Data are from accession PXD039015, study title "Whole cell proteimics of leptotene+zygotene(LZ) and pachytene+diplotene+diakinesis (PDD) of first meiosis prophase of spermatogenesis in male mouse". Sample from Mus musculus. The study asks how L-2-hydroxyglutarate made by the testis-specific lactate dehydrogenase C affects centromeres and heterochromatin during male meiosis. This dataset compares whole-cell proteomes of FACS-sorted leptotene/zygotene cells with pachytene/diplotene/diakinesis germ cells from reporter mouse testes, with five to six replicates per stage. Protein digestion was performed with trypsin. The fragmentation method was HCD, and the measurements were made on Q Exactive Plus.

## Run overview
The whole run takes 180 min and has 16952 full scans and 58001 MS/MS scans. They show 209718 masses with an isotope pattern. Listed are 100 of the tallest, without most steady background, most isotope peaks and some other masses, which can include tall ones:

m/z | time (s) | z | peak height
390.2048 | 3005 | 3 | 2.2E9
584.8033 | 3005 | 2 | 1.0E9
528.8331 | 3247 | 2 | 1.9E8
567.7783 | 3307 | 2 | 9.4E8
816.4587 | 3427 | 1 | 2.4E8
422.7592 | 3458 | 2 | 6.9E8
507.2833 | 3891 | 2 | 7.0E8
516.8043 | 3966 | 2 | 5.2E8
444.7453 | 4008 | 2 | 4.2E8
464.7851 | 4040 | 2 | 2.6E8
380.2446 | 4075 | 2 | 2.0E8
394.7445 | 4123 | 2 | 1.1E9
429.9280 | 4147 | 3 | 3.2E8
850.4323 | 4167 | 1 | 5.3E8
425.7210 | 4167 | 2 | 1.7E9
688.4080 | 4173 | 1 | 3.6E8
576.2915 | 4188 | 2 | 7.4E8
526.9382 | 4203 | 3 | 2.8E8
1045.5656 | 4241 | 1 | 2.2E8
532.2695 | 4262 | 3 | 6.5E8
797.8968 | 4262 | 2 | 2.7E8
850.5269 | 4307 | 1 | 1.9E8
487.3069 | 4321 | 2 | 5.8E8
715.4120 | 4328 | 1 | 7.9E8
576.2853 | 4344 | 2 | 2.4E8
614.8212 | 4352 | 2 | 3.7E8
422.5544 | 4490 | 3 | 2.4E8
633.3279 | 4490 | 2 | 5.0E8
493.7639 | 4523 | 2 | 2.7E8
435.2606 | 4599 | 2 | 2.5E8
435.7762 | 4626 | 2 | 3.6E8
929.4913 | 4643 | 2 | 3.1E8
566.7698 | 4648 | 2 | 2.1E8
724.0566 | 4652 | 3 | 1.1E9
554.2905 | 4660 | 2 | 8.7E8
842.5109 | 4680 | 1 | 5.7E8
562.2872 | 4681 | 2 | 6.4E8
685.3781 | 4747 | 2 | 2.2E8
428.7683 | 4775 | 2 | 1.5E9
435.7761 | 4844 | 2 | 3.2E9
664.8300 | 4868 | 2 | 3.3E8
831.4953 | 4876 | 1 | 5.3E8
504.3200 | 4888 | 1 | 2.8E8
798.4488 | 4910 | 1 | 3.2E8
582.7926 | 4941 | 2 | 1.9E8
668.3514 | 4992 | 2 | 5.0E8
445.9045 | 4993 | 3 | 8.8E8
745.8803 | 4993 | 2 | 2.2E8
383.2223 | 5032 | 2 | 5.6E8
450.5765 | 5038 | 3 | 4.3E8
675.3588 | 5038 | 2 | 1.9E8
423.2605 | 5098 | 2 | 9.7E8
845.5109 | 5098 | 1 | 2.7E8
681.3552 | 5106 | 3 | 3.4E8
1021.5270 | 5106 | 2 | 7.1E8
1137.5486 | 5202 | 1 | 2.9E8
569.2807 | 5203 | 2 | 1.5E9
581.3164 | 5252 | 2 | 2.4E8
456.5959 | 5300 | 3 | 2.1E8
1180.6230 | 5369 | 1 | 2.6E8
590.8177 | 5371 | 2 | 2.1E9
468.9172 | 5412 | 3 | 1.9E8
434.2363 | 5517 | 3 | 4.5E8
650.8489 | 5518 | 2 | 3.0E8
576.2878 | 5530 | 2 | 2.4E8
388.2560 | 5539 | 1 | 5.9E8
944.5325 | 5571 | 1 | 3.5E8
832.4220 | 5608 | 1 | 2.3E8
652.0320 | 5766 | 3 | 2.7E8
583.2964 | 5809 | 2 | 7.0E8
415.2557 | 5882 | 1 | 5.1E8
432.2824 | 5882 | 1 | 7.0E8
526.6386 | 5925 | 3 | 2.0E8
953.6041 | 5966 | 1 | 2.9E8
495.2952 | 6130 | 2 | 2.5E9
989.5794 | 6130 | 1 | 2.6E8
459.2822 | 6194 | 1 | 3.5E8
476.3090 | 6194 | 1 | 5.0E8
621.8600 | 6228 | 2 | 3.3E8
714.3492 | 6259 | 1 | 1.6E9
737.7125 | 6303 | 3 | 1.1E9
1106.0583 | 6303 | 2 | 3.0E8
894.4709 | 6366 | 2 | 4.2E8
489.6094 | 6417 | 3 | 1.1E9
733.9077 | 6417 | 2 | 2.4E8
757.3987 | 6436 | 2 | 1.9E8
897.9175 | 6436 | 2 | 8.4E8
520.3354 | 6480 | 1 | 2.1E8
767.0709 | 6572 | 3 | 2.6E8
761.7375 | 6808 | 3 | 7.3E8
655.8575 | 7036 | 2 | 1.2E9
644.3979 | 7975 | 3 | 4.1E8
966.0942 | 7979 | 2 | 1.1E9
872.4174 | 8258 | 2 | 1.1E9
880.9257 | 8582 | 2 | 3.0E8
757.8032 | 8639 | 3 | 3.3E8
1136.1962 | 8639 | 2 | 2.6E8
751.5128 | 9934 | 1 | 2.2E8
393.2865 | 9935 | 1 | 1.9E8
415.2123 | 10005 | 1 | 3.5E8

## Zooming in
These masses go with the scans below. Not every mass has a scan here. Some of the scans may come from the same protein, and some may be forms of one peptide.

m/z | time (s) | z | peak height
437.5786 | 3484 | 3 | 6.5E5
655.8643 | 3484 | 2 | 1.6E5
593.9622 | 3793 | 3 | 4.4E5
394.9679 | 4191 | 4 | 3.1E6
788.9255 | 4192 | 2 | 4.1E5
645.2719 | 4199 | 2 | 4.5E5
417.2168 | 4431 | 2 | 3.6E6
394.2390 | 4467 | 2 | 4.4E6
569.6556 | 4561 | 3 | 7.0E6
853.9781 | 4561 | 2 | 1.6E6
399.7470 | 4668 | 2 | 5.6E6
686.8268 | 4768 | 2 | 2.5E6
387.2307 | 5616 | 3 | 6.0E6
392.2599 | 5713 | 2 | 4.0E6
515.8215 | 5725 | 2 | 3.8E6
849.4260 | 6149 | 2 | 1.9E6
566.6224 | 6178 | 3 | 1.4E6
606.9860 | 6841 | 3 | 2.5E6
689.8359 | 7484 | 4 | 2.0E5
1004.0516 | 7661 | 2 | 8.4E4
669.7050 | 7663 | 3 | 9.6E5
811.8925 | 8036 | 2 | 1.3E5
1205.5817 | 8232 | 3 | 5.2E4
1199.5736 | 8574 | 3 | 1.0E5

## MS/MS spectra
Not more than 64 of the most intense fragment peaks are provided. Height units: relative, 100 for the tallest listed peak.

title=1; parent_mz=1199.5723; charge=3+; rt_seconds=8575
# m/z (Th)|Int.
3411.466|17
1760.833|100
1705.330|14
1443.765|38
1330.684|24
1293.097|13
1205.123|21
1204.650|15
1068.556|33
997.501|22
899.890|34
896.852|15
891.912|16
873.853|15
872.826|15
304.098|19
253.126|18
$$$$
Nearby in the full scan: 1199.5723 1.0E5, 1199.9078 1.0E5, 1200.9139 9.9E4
Fragment ions:
997.501 → y8
1068.556 → y9
1330.684 → y11
1443.765 → y12
1204.650 → y22^2+
304.098 → b3
Match: DGMFSESSFNSPQGVAIADNVIYVADTENHLIR (about even)
Source protein: NHL repeat-containing protein 2 (Nhlrc2, Q8BZW8), if the peptide is right

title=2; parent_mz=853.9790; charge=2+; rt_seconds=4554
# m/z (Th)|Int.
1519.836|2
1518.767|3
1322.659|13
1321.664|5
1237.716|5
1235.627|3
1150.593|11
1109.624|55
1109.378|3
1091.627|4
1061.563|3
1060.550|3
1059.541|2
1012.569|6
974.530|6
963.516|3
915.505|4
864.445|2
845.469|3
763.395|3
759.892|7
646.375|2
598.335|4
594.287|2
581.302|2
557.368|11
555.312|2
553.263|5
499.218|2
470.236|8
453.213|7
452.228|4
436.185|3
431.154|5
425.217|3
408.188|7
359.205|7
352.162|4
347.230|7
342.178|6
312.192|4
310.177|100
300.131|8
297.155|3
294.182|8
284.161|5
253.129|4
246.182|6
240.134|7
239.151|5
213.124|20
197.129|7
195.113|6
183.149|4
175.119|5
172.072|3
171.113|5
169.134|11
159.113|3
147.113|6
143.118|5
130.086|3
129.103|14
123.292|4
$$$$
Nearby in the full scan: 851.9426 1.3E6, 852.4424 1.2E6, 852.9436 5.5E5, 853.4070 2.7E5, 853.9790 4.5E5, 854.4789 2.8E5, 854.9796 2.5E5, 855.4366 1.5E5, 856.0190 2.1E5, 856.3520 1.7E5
Fragment ions:
147.113 → y1
246.182 → y2
347.230 → y3
557.368 → y5
1012.569 → y10
1109.624 → y11
555.312 → y11^2+
1237.716 → y12
171.113 → b2
342.178 → b4
470.236 → b5
598.335 → b6
1150.593 → b12
129.103 → y1-18
130.086 → y1-17
452.228 → b5-18
453.213 → b5-17
581.302 → b6-17
143.118 → a2
845.469 → parent-17^2+
294.182 → internal PIT-18
300.131 → internal NGQ
312.192 → internal PIT
553.263 → internal PPGATE
Match: GLNGQKPPGATEPITVK (almost certain)
Source protein: ELAV-like protein 2 (Elavl2, Q60899)

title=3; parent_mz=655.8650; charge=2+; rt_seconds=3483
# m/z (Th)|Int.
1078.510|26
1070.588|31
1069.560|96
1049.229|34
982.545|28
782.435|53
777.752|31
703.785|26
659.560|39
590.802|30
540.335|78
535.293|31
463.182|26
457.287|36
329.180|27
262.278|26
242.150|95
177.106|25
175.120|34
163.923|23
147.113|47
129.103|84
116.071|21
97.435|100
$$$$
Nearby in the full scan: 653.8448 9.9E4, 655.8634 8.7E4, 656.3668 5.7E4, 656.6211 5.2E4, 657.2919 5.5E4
Fragment ions:
147.113 → y1
457.287 → y4
782.435 → y8
982.545 → y10
1069.560 → y11
535.293 → y11^2+
242.150 → b2
329.180 → b3
129.103 → y1-18
590.802 → y12-17^2+
Match: IQSSIGGPNPGRK (highly likely)
Source protein: NHL repeat-containing protein 2 (Nhlrc2, Q8BZW8)

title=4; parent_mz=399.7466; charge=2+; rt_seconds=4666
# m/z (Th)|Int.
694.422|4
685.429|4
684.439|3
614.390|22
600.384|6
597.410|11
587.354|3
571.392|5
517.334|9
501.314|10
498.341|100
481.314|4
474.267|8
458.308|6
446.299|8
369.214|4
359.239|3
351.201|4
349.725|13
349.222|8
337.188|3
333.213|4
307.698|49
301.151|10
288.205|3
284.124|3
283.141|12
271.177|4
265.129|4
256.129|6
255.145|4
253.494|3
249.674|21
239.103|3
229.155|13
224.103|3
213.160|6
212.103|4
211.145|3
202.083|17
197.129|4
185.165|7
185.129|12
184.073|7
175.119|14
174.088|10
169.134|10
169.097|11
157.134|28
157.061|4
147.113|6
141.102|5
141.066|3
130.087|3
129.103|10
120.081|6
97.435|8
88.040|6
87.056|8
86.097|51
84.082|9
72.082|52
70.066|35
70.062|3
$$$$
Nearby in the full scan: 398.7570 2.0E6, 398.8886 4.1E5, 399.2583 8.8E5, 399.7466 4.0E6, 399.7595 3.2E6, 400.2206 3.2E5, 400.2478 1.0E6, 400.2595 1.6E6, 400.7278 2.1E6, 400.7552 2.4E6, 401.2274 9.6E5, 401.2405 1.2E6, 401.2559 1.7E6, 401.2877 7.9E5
Fragment ions:
175.119 → y1
288.205 → y2
498.341 → y4
249.674 → y4^2+
597.410 → y5
684.439 → y6
202.083 → b2
301.151 → b3
271.177 → y2-17
481.314 → y4-17
184.073 → b2-18
283.141 → b3-18
284.124 → b3-17
87.056 → a1
174.088 → a2
169.134 → internal VP-28
197.129 → internal VP
211.145 → internal PI
70.066 → imm P
72.082 → imm V
86.097 → imm L/I
Match: NSVPILR (almost certain)
Source protein: DNA polymerase delta catalytic subunit (Pold1, P52431)

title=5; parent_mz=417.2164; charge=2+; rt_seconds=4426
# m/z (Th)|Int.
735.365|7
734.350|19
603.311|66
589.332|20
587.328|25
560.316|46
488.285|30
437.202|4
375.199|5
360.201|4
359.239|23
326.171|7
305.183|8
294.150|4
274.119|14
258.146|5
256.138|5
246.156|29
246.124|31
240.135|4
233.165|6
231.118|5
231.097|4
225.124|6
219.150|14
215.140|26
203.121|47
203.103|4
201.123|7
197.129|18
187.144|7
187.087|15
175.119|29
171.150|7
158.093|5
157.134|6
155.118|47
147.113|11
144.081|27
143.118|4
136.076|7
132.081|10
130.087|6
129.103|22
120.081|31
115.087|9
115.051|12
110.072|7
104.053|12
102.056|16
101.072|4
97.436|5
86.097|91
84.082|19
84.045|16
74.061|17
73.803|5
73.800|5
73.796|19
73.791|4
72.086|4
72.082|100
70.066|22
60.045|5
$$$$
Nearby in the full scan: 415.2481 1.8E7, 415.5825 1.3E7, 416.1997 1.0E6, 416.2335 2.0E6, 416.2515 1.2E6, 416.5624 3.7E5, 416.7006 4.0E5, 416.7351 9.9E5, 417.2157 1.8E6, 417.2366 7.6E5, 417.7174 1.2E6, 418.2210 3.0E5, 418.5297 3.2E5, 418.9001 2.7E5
Fragment ions:
175.119 → y1
246.156 → y2
375.199 → y3
488.285 → y4
603.311 → y5
734.350 → y6
231.118 → b2
158.093 → y1-17
203.121 → a2
72.082 → imm V
84.045 → imm E-18
86.097 → imm L/I
102.056 → imm E
104.053 → imm M
Match: VMDLEAR (almost certain)
Source protein: NHL repeat-containing protein 2 (Nhlrc2, Q8BZW8)

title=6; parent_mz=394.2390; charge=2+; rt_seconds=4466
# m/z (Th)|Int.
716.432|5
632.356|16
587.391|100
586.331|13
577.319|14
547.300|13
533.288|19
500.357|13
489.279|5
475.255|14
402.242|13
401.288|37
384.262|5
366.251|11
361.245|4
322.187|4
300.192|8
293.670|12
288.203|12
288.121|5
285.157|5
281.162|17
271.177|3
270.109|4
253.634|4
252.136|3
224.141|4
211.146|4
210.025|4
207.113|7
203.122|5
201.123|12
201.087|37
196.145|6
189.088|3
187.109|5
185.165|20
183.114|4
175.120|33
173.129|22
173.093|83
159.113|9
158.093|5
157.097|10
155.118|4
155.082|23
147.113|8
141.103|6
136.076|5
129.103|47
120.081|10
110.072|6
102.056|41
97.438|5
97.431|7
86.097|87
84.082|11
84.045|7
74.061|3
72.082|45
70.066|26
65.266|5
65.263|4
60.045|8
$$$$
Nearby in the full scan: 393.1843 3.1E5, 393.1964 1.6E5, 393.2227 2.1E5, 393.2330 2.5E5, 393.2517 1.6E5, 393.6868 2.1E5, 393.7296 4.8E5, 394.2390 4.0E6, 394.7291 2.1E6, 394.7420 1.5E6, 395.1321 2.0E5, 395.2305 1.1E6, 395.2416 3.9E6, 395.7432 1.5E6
Fragment ions:
175.120 → y1
288.203 → y2
401.288 → y3
500.357 → y4
587.391 → y5
716.432 → y6
201.087 → b2
288.121 → b3
158.093 → y1-17
271.177 → y2-17
384.262 → y3-17
270.109 → b3-18
173.093 → a2
159.113 → internal SV-28
187.109 → internal SV
300.192 → internal SVL
60.045 → imm S
72.082 → imm V
84.045 → imm E-18
86.097 → imm L/I
102.056 → imm E
Match: AESVLLR (almost certain)
Source protein: DNA polymerase delta catalytic subunit (Pold1, P52431)

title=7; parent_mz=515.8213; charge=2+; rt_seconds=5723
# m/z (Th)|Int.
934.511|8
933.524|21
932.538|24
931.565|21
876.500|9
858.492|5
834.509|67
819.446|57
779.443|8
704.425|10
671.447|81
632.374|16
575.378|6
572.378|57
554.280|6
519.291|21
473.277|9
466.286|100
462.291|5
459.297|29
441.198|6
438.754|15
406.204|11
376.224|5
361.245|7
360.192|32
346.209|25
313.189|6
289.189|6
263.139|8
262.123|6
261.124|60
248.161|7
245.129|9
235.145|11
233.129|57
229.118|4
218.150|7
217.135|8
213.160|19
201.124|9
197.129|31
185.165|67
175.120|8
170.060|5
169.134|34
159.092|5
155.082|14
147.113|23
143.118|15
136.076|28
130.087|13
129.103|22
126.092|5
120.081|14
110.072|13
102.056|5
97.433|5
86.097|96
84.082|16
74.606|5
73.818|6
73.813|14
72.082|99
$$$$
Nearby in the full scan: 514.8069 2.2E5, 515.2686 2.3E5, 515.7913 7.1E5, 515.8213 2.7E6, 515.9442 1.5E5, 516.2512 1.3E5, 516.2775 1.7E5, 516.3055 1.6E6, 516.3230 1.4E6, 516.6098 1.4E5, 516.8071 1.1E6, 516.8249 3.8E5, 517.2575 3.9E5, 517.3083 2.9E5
Fragment ions:
147.113 → y1
218.150 → y2
289.189 → y3
346.209 → y4
459.297 → y5
572.378 → y6
671.447 → y7
834.509 → y8
931.565 → y9
466.286 → y9^2+
197.129 → b2
360.192 → b3
129.103 → y1-18
130.087 → y1-17
201.124 → y2-17
169.134 → a2
233.129 → internal PY-28
235.145 → internal YV-28
261.124 → internal PY
263.139 → internal YV
313.189 → internal IGAA
376.224 → internal YVI
473.277 → internal PYVI
72.082 → imm V
84.082 → imm K-17
86.097 → imm L/I
136.076 → imm Y
Match: VPYVIIGAAK (almost certain)
Source protein: DNA polymerase delta catalytic subunit (Pold1, P52431)
Probable second peptide in the scan: VLDELTLTK (2+), giving b2 213.160, y2 248.161, y3 361.245, y4 462.291, y5 575.378, y6 704.425, y7 819.446, y8 932.538

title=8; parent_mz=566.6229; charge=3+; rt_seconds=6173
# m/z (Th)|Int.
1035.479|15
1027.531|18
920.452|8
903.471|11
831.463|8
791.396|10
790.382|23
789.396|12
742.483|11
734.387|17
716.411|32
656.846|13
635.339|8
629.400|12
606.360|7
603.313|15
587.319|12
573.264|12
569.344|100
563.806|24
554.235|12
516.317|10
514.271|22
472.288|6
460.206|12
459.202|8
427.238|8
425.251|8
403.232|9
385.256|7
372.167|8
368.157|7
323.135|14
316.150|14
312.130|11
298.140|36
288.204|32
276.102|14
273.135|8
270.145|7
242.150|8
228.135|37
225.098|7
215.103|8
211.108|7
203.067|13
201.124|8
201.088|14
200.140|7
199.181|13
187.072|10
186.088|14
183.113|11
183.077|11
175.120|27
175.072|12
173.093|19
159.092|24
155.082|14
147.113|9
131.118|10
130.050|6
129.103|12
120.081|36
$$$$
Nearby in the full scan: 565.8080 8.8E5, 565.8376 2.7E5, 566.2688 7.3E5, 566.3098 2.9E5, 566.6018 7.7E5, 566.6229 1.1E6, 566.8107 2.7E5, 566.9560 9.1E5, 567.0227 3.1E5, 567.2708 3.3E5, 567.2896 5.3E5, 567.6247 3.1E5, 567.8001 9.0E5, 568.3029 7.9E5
Fragment ions:
175.120 → y1
288.204 → y2
385.256 → y3
472.288 → y4
569.344 → y5
716.411 → y6
427.238 → y7^2+
1027.531 → y9
514.271 → y9^2+
563.806 → y10^2+
656.846 → y11^2+
201.088 → b2
228.135 → y4-17^2+
183.077 → b2-18
368.157 → b4-18
554.235 → b5-18
173.093 → a2
175.072 → internal SS
186.088 → internal AN
225.098 → internal SH
312.130 → internal SSH
372.167 → internal ANW
459.202 → internal SSHF
120.081 → imm F
159.092 → imm W
Match: EAANWVSSHFPSPIR (almost certain)
Source protein: DNA polymerase delta catalytic subunit (Pold1, P52431)

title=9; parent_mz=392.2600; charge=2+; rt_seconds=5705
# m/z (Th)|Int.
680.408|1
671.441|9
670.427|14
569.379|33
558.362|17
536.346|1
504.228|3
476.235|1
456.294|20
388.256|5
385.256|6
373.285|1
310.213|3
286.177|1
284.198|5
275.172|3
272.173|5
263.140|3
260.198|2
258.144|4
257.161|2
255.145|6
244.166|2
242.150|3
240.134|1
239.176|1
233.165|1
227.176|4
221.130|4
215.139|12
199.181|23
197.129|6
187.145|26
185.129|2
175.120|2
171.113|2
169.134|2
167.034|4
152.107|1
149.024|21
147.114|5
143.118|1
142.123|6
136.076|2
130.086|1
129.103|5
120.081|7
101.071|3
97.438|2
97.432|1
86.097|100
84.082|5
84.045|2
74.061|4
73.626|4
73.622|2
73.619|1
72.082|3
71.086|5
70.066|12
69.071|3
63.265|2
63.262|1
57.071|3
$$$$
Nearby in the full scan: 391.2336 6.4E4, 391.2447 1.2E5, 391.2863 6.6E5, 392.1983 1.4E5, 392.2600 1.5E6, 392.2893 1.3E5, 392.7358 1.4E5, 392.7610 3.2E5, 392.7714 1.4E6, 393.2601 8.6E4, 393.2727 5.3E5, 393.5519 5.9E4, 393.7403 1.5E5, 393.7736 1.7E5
Fragment ions:
175.120 → y1
272.173 → y2
385.256 → y3
456.294 → y4
569.379 → y5
670.427 → y6
215.139 → b2
255.145 → y2-17
197.129 → b2-18
310.213 → b3-18
187.145 → a2
185.129 → internal LA
286.177 → internal TLA
70.066 → imm P
74.061 → imm T
86.097 → imm L/I
Match: ITLALPR (almost certain)
Source protein: DNA polymerase delta catalytic subunit (Pold1, P52431) (or a close relative)

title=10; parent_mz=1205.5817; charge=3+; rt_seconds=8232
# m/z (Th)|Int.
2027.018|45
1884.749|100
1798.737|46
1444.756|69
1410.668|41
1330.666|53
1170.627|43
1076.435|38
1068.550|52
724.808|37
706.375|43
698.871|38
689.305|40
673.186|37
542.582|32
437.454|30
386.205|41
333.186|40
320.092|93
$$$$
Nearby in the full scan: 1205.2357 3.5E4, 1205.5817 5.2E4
Fragment ions:
1068.550 → y9
1330.666 → y11
2027.018 → y18
320.092 → b3
Match: DGM[+15.9949]FSESSFNSPQGVAIADNVIYVADTENHLIR with an M+2 precursor (about even)
Source protein: NHL repeat-containing protein 2 (Nhlrc2, Q8BZW8), if the peptide is right

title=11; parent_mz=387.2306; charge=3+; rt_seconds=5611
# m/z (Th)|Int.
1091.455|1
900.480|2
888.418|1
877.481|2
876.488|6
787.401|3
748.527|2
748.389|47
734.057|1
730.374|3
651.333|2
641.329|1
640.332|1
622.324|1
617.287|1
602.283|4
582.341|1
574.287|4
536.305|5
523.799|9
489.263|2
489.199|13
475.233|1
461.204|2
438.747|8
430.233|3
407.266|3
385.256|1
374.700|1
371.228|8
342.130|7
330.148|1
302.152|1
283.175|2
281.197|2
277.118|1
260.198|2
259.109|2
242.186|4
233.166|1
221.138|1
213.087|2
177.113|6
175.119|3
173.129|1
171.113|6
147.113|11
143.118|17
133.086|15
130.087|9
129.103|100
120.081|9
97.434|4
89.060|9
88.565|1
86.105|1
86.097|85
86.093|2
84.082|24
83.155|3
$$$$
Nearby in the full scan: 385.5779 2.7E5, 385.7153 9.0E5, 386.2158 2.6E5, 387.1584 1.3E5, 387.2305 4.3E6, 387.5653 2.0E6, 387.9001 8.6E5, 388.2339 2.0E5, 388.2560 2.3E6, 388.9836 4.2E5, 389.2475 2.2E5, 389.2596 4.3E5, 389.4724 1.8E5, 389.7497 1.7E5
Fragment ions:
147.113 → y1
260.198 → y2
407.266 → y3
536.305 → y4
651.333 → y5
748.389 → y6
374.700 → y6^2+
876.488 → y7
438.747 → y7^2+
523.799 → y9^2+
171.113 → b2
900.480 → b8
129.103 → y1-18
130.087 → y1-17
242.186 → y2-18
730.374 → y6-18
430.233 → y7-17^2+
143.118 → a2
213.087 → internal PD
259.109 → internal EF-18
277.118 → internal EF
342.130 → internal PDE
489.199 → internal PDEF
602.283 → internal PDEFI
84.082 → imm K-17
86.097 → imm L/I
120.081 → imm F
Match: LGLKPDEFIK (almost certain)
Source protein: DNA polymerase delta catalytic subunit (Pold1, P52431)

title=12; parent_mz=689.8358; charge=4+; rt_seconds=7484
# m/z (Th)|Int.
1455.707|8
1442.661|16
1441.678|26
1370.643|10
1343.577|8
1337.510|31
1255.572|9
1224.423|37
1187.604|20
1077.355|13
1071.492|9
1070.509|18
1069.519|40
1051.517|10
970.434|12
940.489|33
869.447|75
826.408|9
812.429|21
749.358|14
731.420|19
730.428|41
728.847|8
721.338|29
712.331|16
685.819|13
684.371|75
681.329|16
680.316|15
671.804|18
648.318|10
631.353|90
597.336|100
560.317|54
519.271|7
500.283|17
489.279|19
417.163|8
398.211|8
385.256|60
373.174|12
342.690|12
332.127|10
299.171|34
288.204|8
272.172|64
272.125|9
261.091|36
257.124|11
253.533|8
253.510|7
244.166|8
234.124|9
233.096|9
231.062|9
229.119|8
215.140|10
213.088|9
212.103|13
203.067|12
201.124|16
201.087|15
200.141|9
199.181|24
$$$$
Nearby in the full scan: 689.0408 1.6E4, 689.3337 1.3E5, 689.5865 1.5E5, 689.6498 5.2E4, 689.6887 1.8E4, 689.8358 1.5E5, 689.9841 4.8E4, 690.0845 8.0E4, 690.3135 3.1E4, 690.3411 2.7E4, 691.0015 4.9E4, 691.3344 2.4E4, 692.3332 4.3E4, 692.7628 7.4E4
Fragment ions: no ion series assigned
Match: unknown
Several fragments fit a peptide of similar m/z: DDDSNFHMDFIVAASNLR (3+), giving b2 231.062, y2 288.204, y4 489.279, y5 560.317, y6 631.353, b9 1077.355, b10 1224.423, b11 1337.510

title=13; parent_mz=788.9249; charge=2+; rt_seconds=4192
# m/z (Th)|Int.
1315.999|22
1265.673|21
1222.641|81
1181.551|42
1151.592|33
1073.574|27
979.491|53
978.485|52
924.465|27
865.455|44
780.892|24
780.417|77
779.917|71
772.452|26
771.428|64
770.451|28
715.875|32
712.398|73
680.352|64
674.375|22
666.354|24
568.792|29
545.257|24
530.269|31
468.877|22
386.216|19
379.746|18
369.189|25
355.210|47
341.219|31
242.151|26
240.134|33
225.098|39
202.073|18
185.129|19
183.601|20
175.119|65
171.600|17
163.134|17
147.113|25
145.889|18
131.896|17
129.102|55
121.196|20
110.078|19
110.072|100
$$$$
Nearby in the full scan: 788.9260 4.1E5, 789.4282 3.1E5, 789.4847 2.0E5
Fragment ions:
147.113 → y1
355.210 → y3
865.455 → y9
568.792 → y11^2+
712.398 → b6
924.465 → b8
1151.592 → b11
1222.641 → b12
680.352 → b13^2+
715.875 → b14^2+
129.102 → y1-18
779.917 → parent-18^2+
780.417 → parent-17^2+
242.151 → internal AVA
369.189 → internal RDP
110.072 → imm H
Match: ILVDRDPDGAVAHAK (highly likely)
Source protein: DNA polymerase delta catalytic subunit (Pold1, P52431)

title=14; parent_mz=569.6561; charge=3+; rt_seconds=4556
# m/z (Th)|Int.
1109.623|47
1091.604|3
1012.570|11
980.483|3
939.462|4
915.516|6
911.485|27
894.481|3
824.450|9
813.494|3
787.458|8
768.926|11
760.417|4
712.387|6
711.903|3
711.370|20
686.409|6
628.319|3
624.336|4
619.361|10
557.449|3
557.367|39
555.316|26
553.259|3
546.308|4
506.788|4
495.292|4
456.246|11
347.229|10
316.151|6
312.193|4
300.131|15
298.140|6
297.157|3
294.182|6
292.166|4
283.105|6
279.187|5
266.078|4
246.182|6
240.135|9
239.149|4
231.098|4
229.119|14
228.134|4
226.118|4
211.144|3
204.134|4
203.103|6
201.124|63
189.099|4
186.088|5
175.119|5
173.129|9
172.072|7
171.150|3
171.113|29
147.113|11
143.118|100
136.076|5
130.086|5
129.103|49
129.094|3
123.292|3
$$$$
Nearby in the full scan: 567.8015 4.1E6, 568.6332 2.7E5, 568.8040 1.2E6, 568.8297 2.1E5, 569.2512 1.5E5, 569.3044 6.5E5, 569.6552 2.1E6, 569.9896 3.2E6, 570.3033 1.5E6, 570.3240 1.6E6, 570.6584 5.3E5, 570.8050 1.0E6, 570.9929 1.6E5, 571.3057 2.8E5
Same neutral mass as scan 2, at another charge and at about the same time. Shared peaks include that scan's b2, y1, y2, y3, y5, y10, y11 and y11^2+.
Fragment ions:
147.113 → y1
246.182 → y2
347.229 → y3
557.367 → y5
279.187 → y5^2+
686.409 → y6
787.458 → y7
915.516 → y9
1012.570 → y10
506.788 → y10^2+
1109.623 → y11
555.316 → y11^2+
619.361 → y12^2+
711.903 → y14^2+
768.926 → y15^2+
171.113 → b2
129.103 → y1-18
130.086 → y1-17
1091.604 → y11-18
546.308 → y11-18^2+
760.417 → y15-17^2+
143.118 → a2
172.072 → internal NG
173.129 → internal TV-28
186.088 → internal GQ
201.124 → internal TV
203.103 → internal TE-28
211.144 → internal PI
226.118 → internal PGA
228.134 → internal LN
231.098 → internal TE
294.182 → internal PIT-18
300.131 → internal NGQ
312.193 → internal PIT
553.259 → internal PPGATE
Match: GLNGQKPPGATEPITVK (almost certain)
Source protein: ELAV-like protein 2 (Elavl2, Q60899)

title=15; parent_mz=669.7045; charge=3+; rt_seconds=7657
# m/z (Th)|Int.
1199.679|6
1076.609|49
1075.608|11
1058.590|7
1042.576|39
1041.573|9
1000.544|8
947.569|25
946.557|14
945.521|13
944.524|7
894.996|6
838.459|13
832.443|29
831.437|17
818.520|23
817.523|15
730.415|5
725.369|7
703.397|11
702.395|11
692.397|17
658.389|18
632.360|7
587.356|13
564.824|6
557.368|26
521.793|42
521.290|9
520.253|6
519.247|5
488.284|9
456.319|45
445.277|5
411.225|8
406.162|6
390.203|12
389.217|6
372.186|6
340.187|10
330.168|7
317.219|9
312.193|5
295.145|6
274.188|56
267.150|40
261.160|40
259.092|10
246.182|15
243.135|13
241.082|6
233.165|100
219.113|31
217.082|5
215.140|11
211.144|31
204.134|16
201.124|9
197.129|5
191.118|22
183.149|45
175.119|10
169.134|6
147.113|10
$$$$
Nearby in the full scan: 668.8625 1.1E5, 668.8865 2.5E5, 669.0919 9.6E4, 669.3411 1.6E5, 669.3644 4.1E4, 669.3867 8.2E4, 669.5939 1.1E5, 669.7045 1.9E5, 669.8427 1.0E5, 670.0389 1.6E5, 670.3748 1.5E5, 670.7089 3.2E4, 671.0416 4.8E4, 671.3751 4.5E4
Fragment ions:
175.119 → y1
274.188 → y2
389.217 → y3
488.284 → y4
587.356 → y5
658.389 → y6
1000.544 → y9
564.824 → y10^2+
1199.679 → y11
730.415 → y13^2+
838.459 → y15^2+
894.996 → y16^2+
219.113 → b2
372.186 → y3-17
191.118 → a2
Match: FAISELFAKNDLAVVDVR (almost certain)
Source protein: Nucleolin (Ncl, P09405)
Probable second peptide in the scan: FFPLEAWQIGK (2+), giving y1 147.113, y2 204.134, b2 295.145, y3 317.219, y4 445.277, y6 702.395, y7 831.437, y8 944.524, y9 1041.573

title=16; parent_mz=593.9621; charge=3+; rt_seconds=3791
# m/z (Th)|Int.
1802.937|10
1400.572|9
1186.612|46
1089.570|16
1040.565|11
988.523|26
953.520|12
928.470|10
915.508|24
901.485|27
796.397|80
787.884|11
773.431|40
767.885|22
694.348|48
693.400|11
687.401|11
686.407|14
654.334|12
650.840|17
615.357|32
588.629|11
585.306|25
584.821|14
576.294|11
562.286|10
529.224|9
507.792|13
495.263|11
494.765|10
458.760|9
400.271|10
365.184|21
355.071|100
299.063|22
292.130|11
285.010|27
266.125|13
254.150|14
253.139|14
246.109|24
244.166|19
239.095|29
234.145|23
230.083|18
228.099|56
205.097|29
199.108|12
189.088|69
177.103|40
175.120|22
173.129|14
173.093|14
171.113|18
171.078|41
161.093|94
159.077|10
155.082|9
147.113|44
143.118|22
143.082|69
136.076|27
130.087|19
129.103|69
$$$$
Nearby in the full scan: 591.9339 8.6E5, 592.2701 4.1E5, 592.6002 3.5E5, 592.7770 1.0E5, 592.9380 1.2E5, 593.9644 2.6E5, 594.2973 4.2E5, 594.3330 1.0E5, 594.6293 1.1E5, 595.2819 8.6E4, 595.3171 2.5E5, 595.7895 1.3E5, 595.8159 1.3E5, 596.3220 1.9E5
Fragment ions:
147.113 → y1
244.166 → y2
400.271 → y3
615.357 → y5
686.407 → y6
773.431 → y7
901.485 → y8
988.523 → y9
494.765 → y9^2+
1089.570 → y10
1186.612 → y11
650.840 → y12^2+
694.348 → y13^2+
767.885 → y14^2+
796.397 → y15^2+
189.088 → b2
246.109 → b3
129.103 → y1-18
130.087 → y1-17
585.306 → y11-17^2+
787.884 → y15-17^2+
171.078 → b2-18
228.099 → b3-18
161.093 → a2
159.077 → internal TG
171.113 → internal PT-28
177.103 → internal GF-28
199.108 → internal PT
205.097 → internal GF
292.130 → internal GFS
495.263 → y9^2+ isotope
Match: STGFSNPTSQSASQRPK (almost certain)
Source protein: Coiled-coil domain containing 28A (Ccdc28a, Q8CEI3)

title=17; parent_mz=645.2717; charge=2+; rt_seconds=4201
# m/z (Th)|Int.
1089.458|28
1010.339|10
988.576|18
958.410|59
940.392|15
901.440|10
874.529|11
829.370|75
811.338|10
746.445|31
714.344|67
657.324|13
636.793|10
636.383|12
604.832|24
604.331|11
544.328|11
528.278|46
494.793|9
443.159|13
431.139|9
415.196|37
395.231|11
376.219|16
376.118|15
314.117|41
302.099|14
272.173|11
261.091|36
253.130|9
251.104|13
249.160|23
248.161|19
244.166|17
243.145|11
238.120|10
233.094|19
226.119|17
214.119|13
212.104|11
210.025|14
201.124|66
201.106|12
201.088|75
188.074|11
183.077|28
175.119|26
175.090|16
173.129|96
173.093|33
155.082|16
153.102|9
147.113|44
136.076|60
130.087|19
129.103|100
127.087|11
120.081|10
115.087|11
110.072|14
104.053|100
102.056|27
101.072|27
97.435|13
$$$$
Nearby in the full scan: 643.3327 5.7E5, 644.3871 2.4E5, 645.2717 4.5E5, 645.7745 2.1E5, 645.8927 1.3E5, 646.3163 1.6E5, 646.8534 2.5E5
Fragment ions:
147.113 → y1
415.196 → y4
528.278 → y5
657.324 → y6
714.344 → y7
829.370 → y8
958.410 → y9
1089.458 → y10
201.088 → b2
129.103 → y1-18
130.087 → y1-17
243.145 → y2-18
940.392 → y9-18
183.077 → b2-18
314.117 → b3-18
443.159 → b4-18
102.056 → a1
173.093 → a2
233.094 → internal ME-28
261.091 → internal ME
302.099 → internal EDG
376.118 → internal MED
431.139 → internal EDGE
104.053 → imm M
Match: EAMEDGEID[-18.0106]GNK (more likely than not)
Source protein: Nucleolin (Ncl, P09405), if the peptide is right

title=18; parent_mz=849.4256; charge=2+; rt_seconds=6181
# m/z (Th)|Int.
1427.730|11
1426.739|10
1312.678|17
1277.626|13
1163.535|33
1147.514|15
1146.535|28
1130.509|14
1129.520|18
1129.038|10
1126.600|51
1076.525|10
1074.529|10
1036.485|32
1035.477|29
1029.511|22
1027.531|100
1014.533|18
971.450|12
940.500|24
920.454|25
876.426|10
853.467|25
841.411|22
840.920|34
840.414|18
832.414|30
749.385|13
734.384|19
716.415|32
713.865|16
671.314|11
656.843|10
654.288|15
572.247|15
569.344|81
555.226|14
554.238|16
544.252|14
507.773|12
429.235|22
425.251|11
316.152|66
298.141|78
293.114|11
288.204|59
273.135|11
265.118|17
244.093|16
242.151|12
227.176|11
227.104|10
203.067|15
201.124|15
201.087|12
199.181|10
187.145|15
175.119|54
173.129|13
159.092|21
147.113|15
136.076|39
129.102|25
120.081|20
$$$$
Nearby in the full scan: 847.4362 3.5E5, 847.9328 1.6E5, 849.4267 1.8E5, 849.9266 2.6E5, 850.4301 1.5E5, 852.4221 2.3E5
The same neutral mass as scan 8, in a different charge state and at about the same time. Shared peaks include that scan's b2, y1, y2, y5, y6, y9 and y11^2+.
Fragment ions:
175.119 → y1
288.204 → y2
569.344 → y5
716.415 → y6
853.467 → y7
940.500 → y8
1027.531 → y9
1126.600 → y10
1312.678 → y11
656.843 → y11^2+
1426.739 → y12
713.865 → y12^2+
749.385 → y13^2+
201.087 → b2
572.247 → b5
671.314 → b6
554.238 → b5-18
555.226 → b5-17
654.288 → b6-17
544.252 → a5
840.414 → parent-18^2+
840.920 → parent-17^2+
120.081 → imm F
159.092 → imm W
1427.730 → y12 isotope
Match: EAANWVSSHFPSPIR (almost certain)
Source protein: DNA polymerase delta catalytic subunit (Pold1, P52431)

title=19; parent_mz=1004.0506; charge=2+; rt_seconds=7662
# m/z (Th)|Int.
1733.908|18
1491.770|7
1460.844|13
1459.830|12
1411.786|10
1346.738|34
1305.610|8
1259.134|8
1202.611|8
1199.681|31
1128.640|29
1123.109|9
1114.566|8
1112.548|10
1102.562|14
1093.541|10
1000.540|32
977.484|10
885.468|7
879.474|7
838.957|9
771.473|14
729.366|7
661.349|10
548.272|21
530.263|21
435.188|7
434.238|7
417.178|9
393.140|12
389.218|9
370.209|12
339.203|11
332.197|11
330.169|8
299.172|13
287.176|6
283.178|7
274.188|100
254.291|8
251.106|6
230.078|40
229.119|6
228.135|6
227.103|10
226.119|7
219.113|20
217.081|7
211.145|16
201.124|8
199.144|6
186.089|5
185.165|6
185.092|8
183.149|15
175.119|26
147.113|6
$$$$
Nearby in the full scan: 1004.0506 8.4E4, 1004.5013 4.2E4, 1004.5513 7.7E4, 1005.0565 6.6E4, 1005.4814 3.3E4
The same neutral mass as scan 15, in a different charge state and at about the same time. Shared peaks include that scan's b2, y1, y2, y3, y9 and y11.
Fragment ions:
175.119 → y1
274.188 → y2
389.218 → y3
771.473 → y7
1000.540 → y9
1128.640 → y10
1199.681 → y11
1346.738 → y12
1459.830 → y13
219.113 → b2
332.197 → b3
548.272 → b5
1733.908 → b16
530.263 → b5-18
199.144 → internal VV
201.124 → internal IS
217.081 → internal SE
229.119 → internal DL
230.078 → internal ND
330.169 → internal ISE
1460.844 → y13 isotope
Match: FAISELFAKNDLAVVDVR (almost certain)
Source protein: Nucleolin (Ncl, P09405)

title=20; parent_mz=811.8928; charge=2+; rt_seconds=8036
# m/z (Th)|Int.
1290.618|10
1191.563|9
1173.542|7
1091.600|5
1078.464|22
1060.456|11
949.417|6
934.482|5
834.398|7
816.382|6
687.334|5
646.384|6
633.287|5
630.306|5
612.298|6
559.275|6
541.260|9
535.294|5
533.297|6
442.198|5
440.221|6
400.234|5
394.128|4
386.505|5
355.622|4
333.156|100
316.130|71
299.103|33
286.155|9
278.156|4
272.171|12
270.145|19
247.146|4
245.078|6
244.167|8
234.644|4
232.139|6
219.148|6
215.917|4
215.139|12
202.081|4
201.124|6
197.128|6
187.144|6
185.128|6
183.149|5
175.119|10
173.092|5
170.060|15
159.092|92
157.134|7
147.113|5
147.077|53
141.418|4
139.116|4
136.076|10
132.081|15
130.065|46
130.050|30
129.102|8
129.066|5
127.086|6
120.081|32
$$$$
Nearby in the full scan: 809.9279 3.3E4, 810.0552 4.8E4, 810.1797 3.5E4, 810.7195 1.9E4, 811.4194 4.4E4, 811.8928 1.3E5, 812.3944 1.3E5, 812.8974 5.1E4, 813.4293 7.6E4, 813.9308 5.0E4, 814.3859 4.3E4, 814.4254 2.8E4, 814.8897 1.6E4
Fragment ions:
147.077 → y1
333.156 → y2
559.275 → b6
630.306 → b7
687.334 → b8
834.398 → b9
949.417 → b10
1078.464 → b11
1191.563 → b12
1290.618 → b13
129.066 → y1-18
130.050 → y1-17
316.130 → y2-17
442.198 → b5-18
541.260 → b6-18
612.298 → b7-18
816.382 → b9-18
1060.456 → b11-18
1173.542 → b12-18
245.078 → internal DE
286.155 → internal VW
120.081 → imm F
159.092 → imm W
Match: TPSSSVAGFDELVWQ (almost certain)
Source protein: Protein arginine methyltransferase NDUFAF7, mitochondrial (Ndufaf7, Q9CWG8)

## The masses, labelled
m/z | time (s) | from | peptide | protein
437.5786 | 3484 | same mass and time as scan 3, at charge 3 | IQSSIGGPNPGRK | Nhlrc2
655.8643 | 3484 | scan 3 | IQSSIGGPNPGRK | Nhlrc2
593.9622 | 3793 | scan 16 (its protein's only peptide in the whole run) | STGFSNPTSQSASQRPK | Ccdc28a (rests on one peptide)
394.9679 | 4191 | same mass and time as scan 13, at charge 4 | ILVDRDPDGAVAHAK | Pold1
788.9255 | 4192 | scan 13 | ILVDRDPDGAVAHAK | Pold1
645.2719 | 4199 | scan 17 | EAMEDGEID[-18.0106]GNK (uncertain) | Ncl, if the peptide is right
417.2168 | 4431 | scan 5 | VMDLEAR | Nhlrc2
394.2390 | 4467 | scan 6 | AESVLLR | Pold1
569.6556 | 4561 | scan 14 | GLNGQKPPGATEPITVK | Elavl2
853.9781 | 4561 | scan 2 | GLNGQKPPGATEPITVK | Elavl2
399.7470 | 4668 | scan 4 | NSVPILR | Pold1
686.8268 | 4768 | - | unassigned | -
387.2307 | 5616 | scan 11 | LGLKPDEFIK | Pold1
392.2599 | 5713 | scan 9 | ITLALPR | Pold1 (or a close relative)
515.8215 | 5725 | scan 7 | VPYVIIGAAK | Pold1
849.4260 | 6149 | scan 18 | EAANWVSSHFPSPIR | Pold1
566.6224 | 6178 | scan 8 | EAANWVSSHFPSPIR | Pold1
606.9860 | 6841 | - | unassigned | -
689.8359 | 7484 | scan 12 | unassigned | -
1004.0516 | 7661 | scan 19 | FAISELFAKNDLAVVDVR | Ncl
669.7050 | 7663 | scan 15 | FAISELFAKNDLAVVDVR | Ncl
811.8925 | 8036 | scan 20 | TPSSSVAGFDELVWQ | Ndufaf7
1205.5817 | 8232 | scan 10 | DGM[+15.9949]FSESSFNSPQGVAIADNVIYVADTENHLIR with an M+2 precursor (uncertain) | Nhlrc2, if the peptide is right
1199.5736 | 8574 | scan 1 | DGMFSESSFNSPQGVAIADNVIYVADTENHLIR (uncertain) | Nhlrc2, if the peptide is right

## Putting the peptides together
- Scans 3 and 5: 2 peptides of NHL repeat-containing protein 2 (Nhlrc2, Q8BZW8). These scans cover residues 257-269 and 557-563 of its 725 residues. Scans 1 and 10 may belong here too.
- Scans 4, 6, 7, 8, 9, 11, 13 and 18: 7 peptides of DNA polymerase delta catalytic subunit (Pold1, P52431). These scans cover residues 118-124, 210-216, 628-637, 775-789, 849-863, 920-929 and 977-983 of its 1105 residues. 1 of the peptides could also come from a close relative.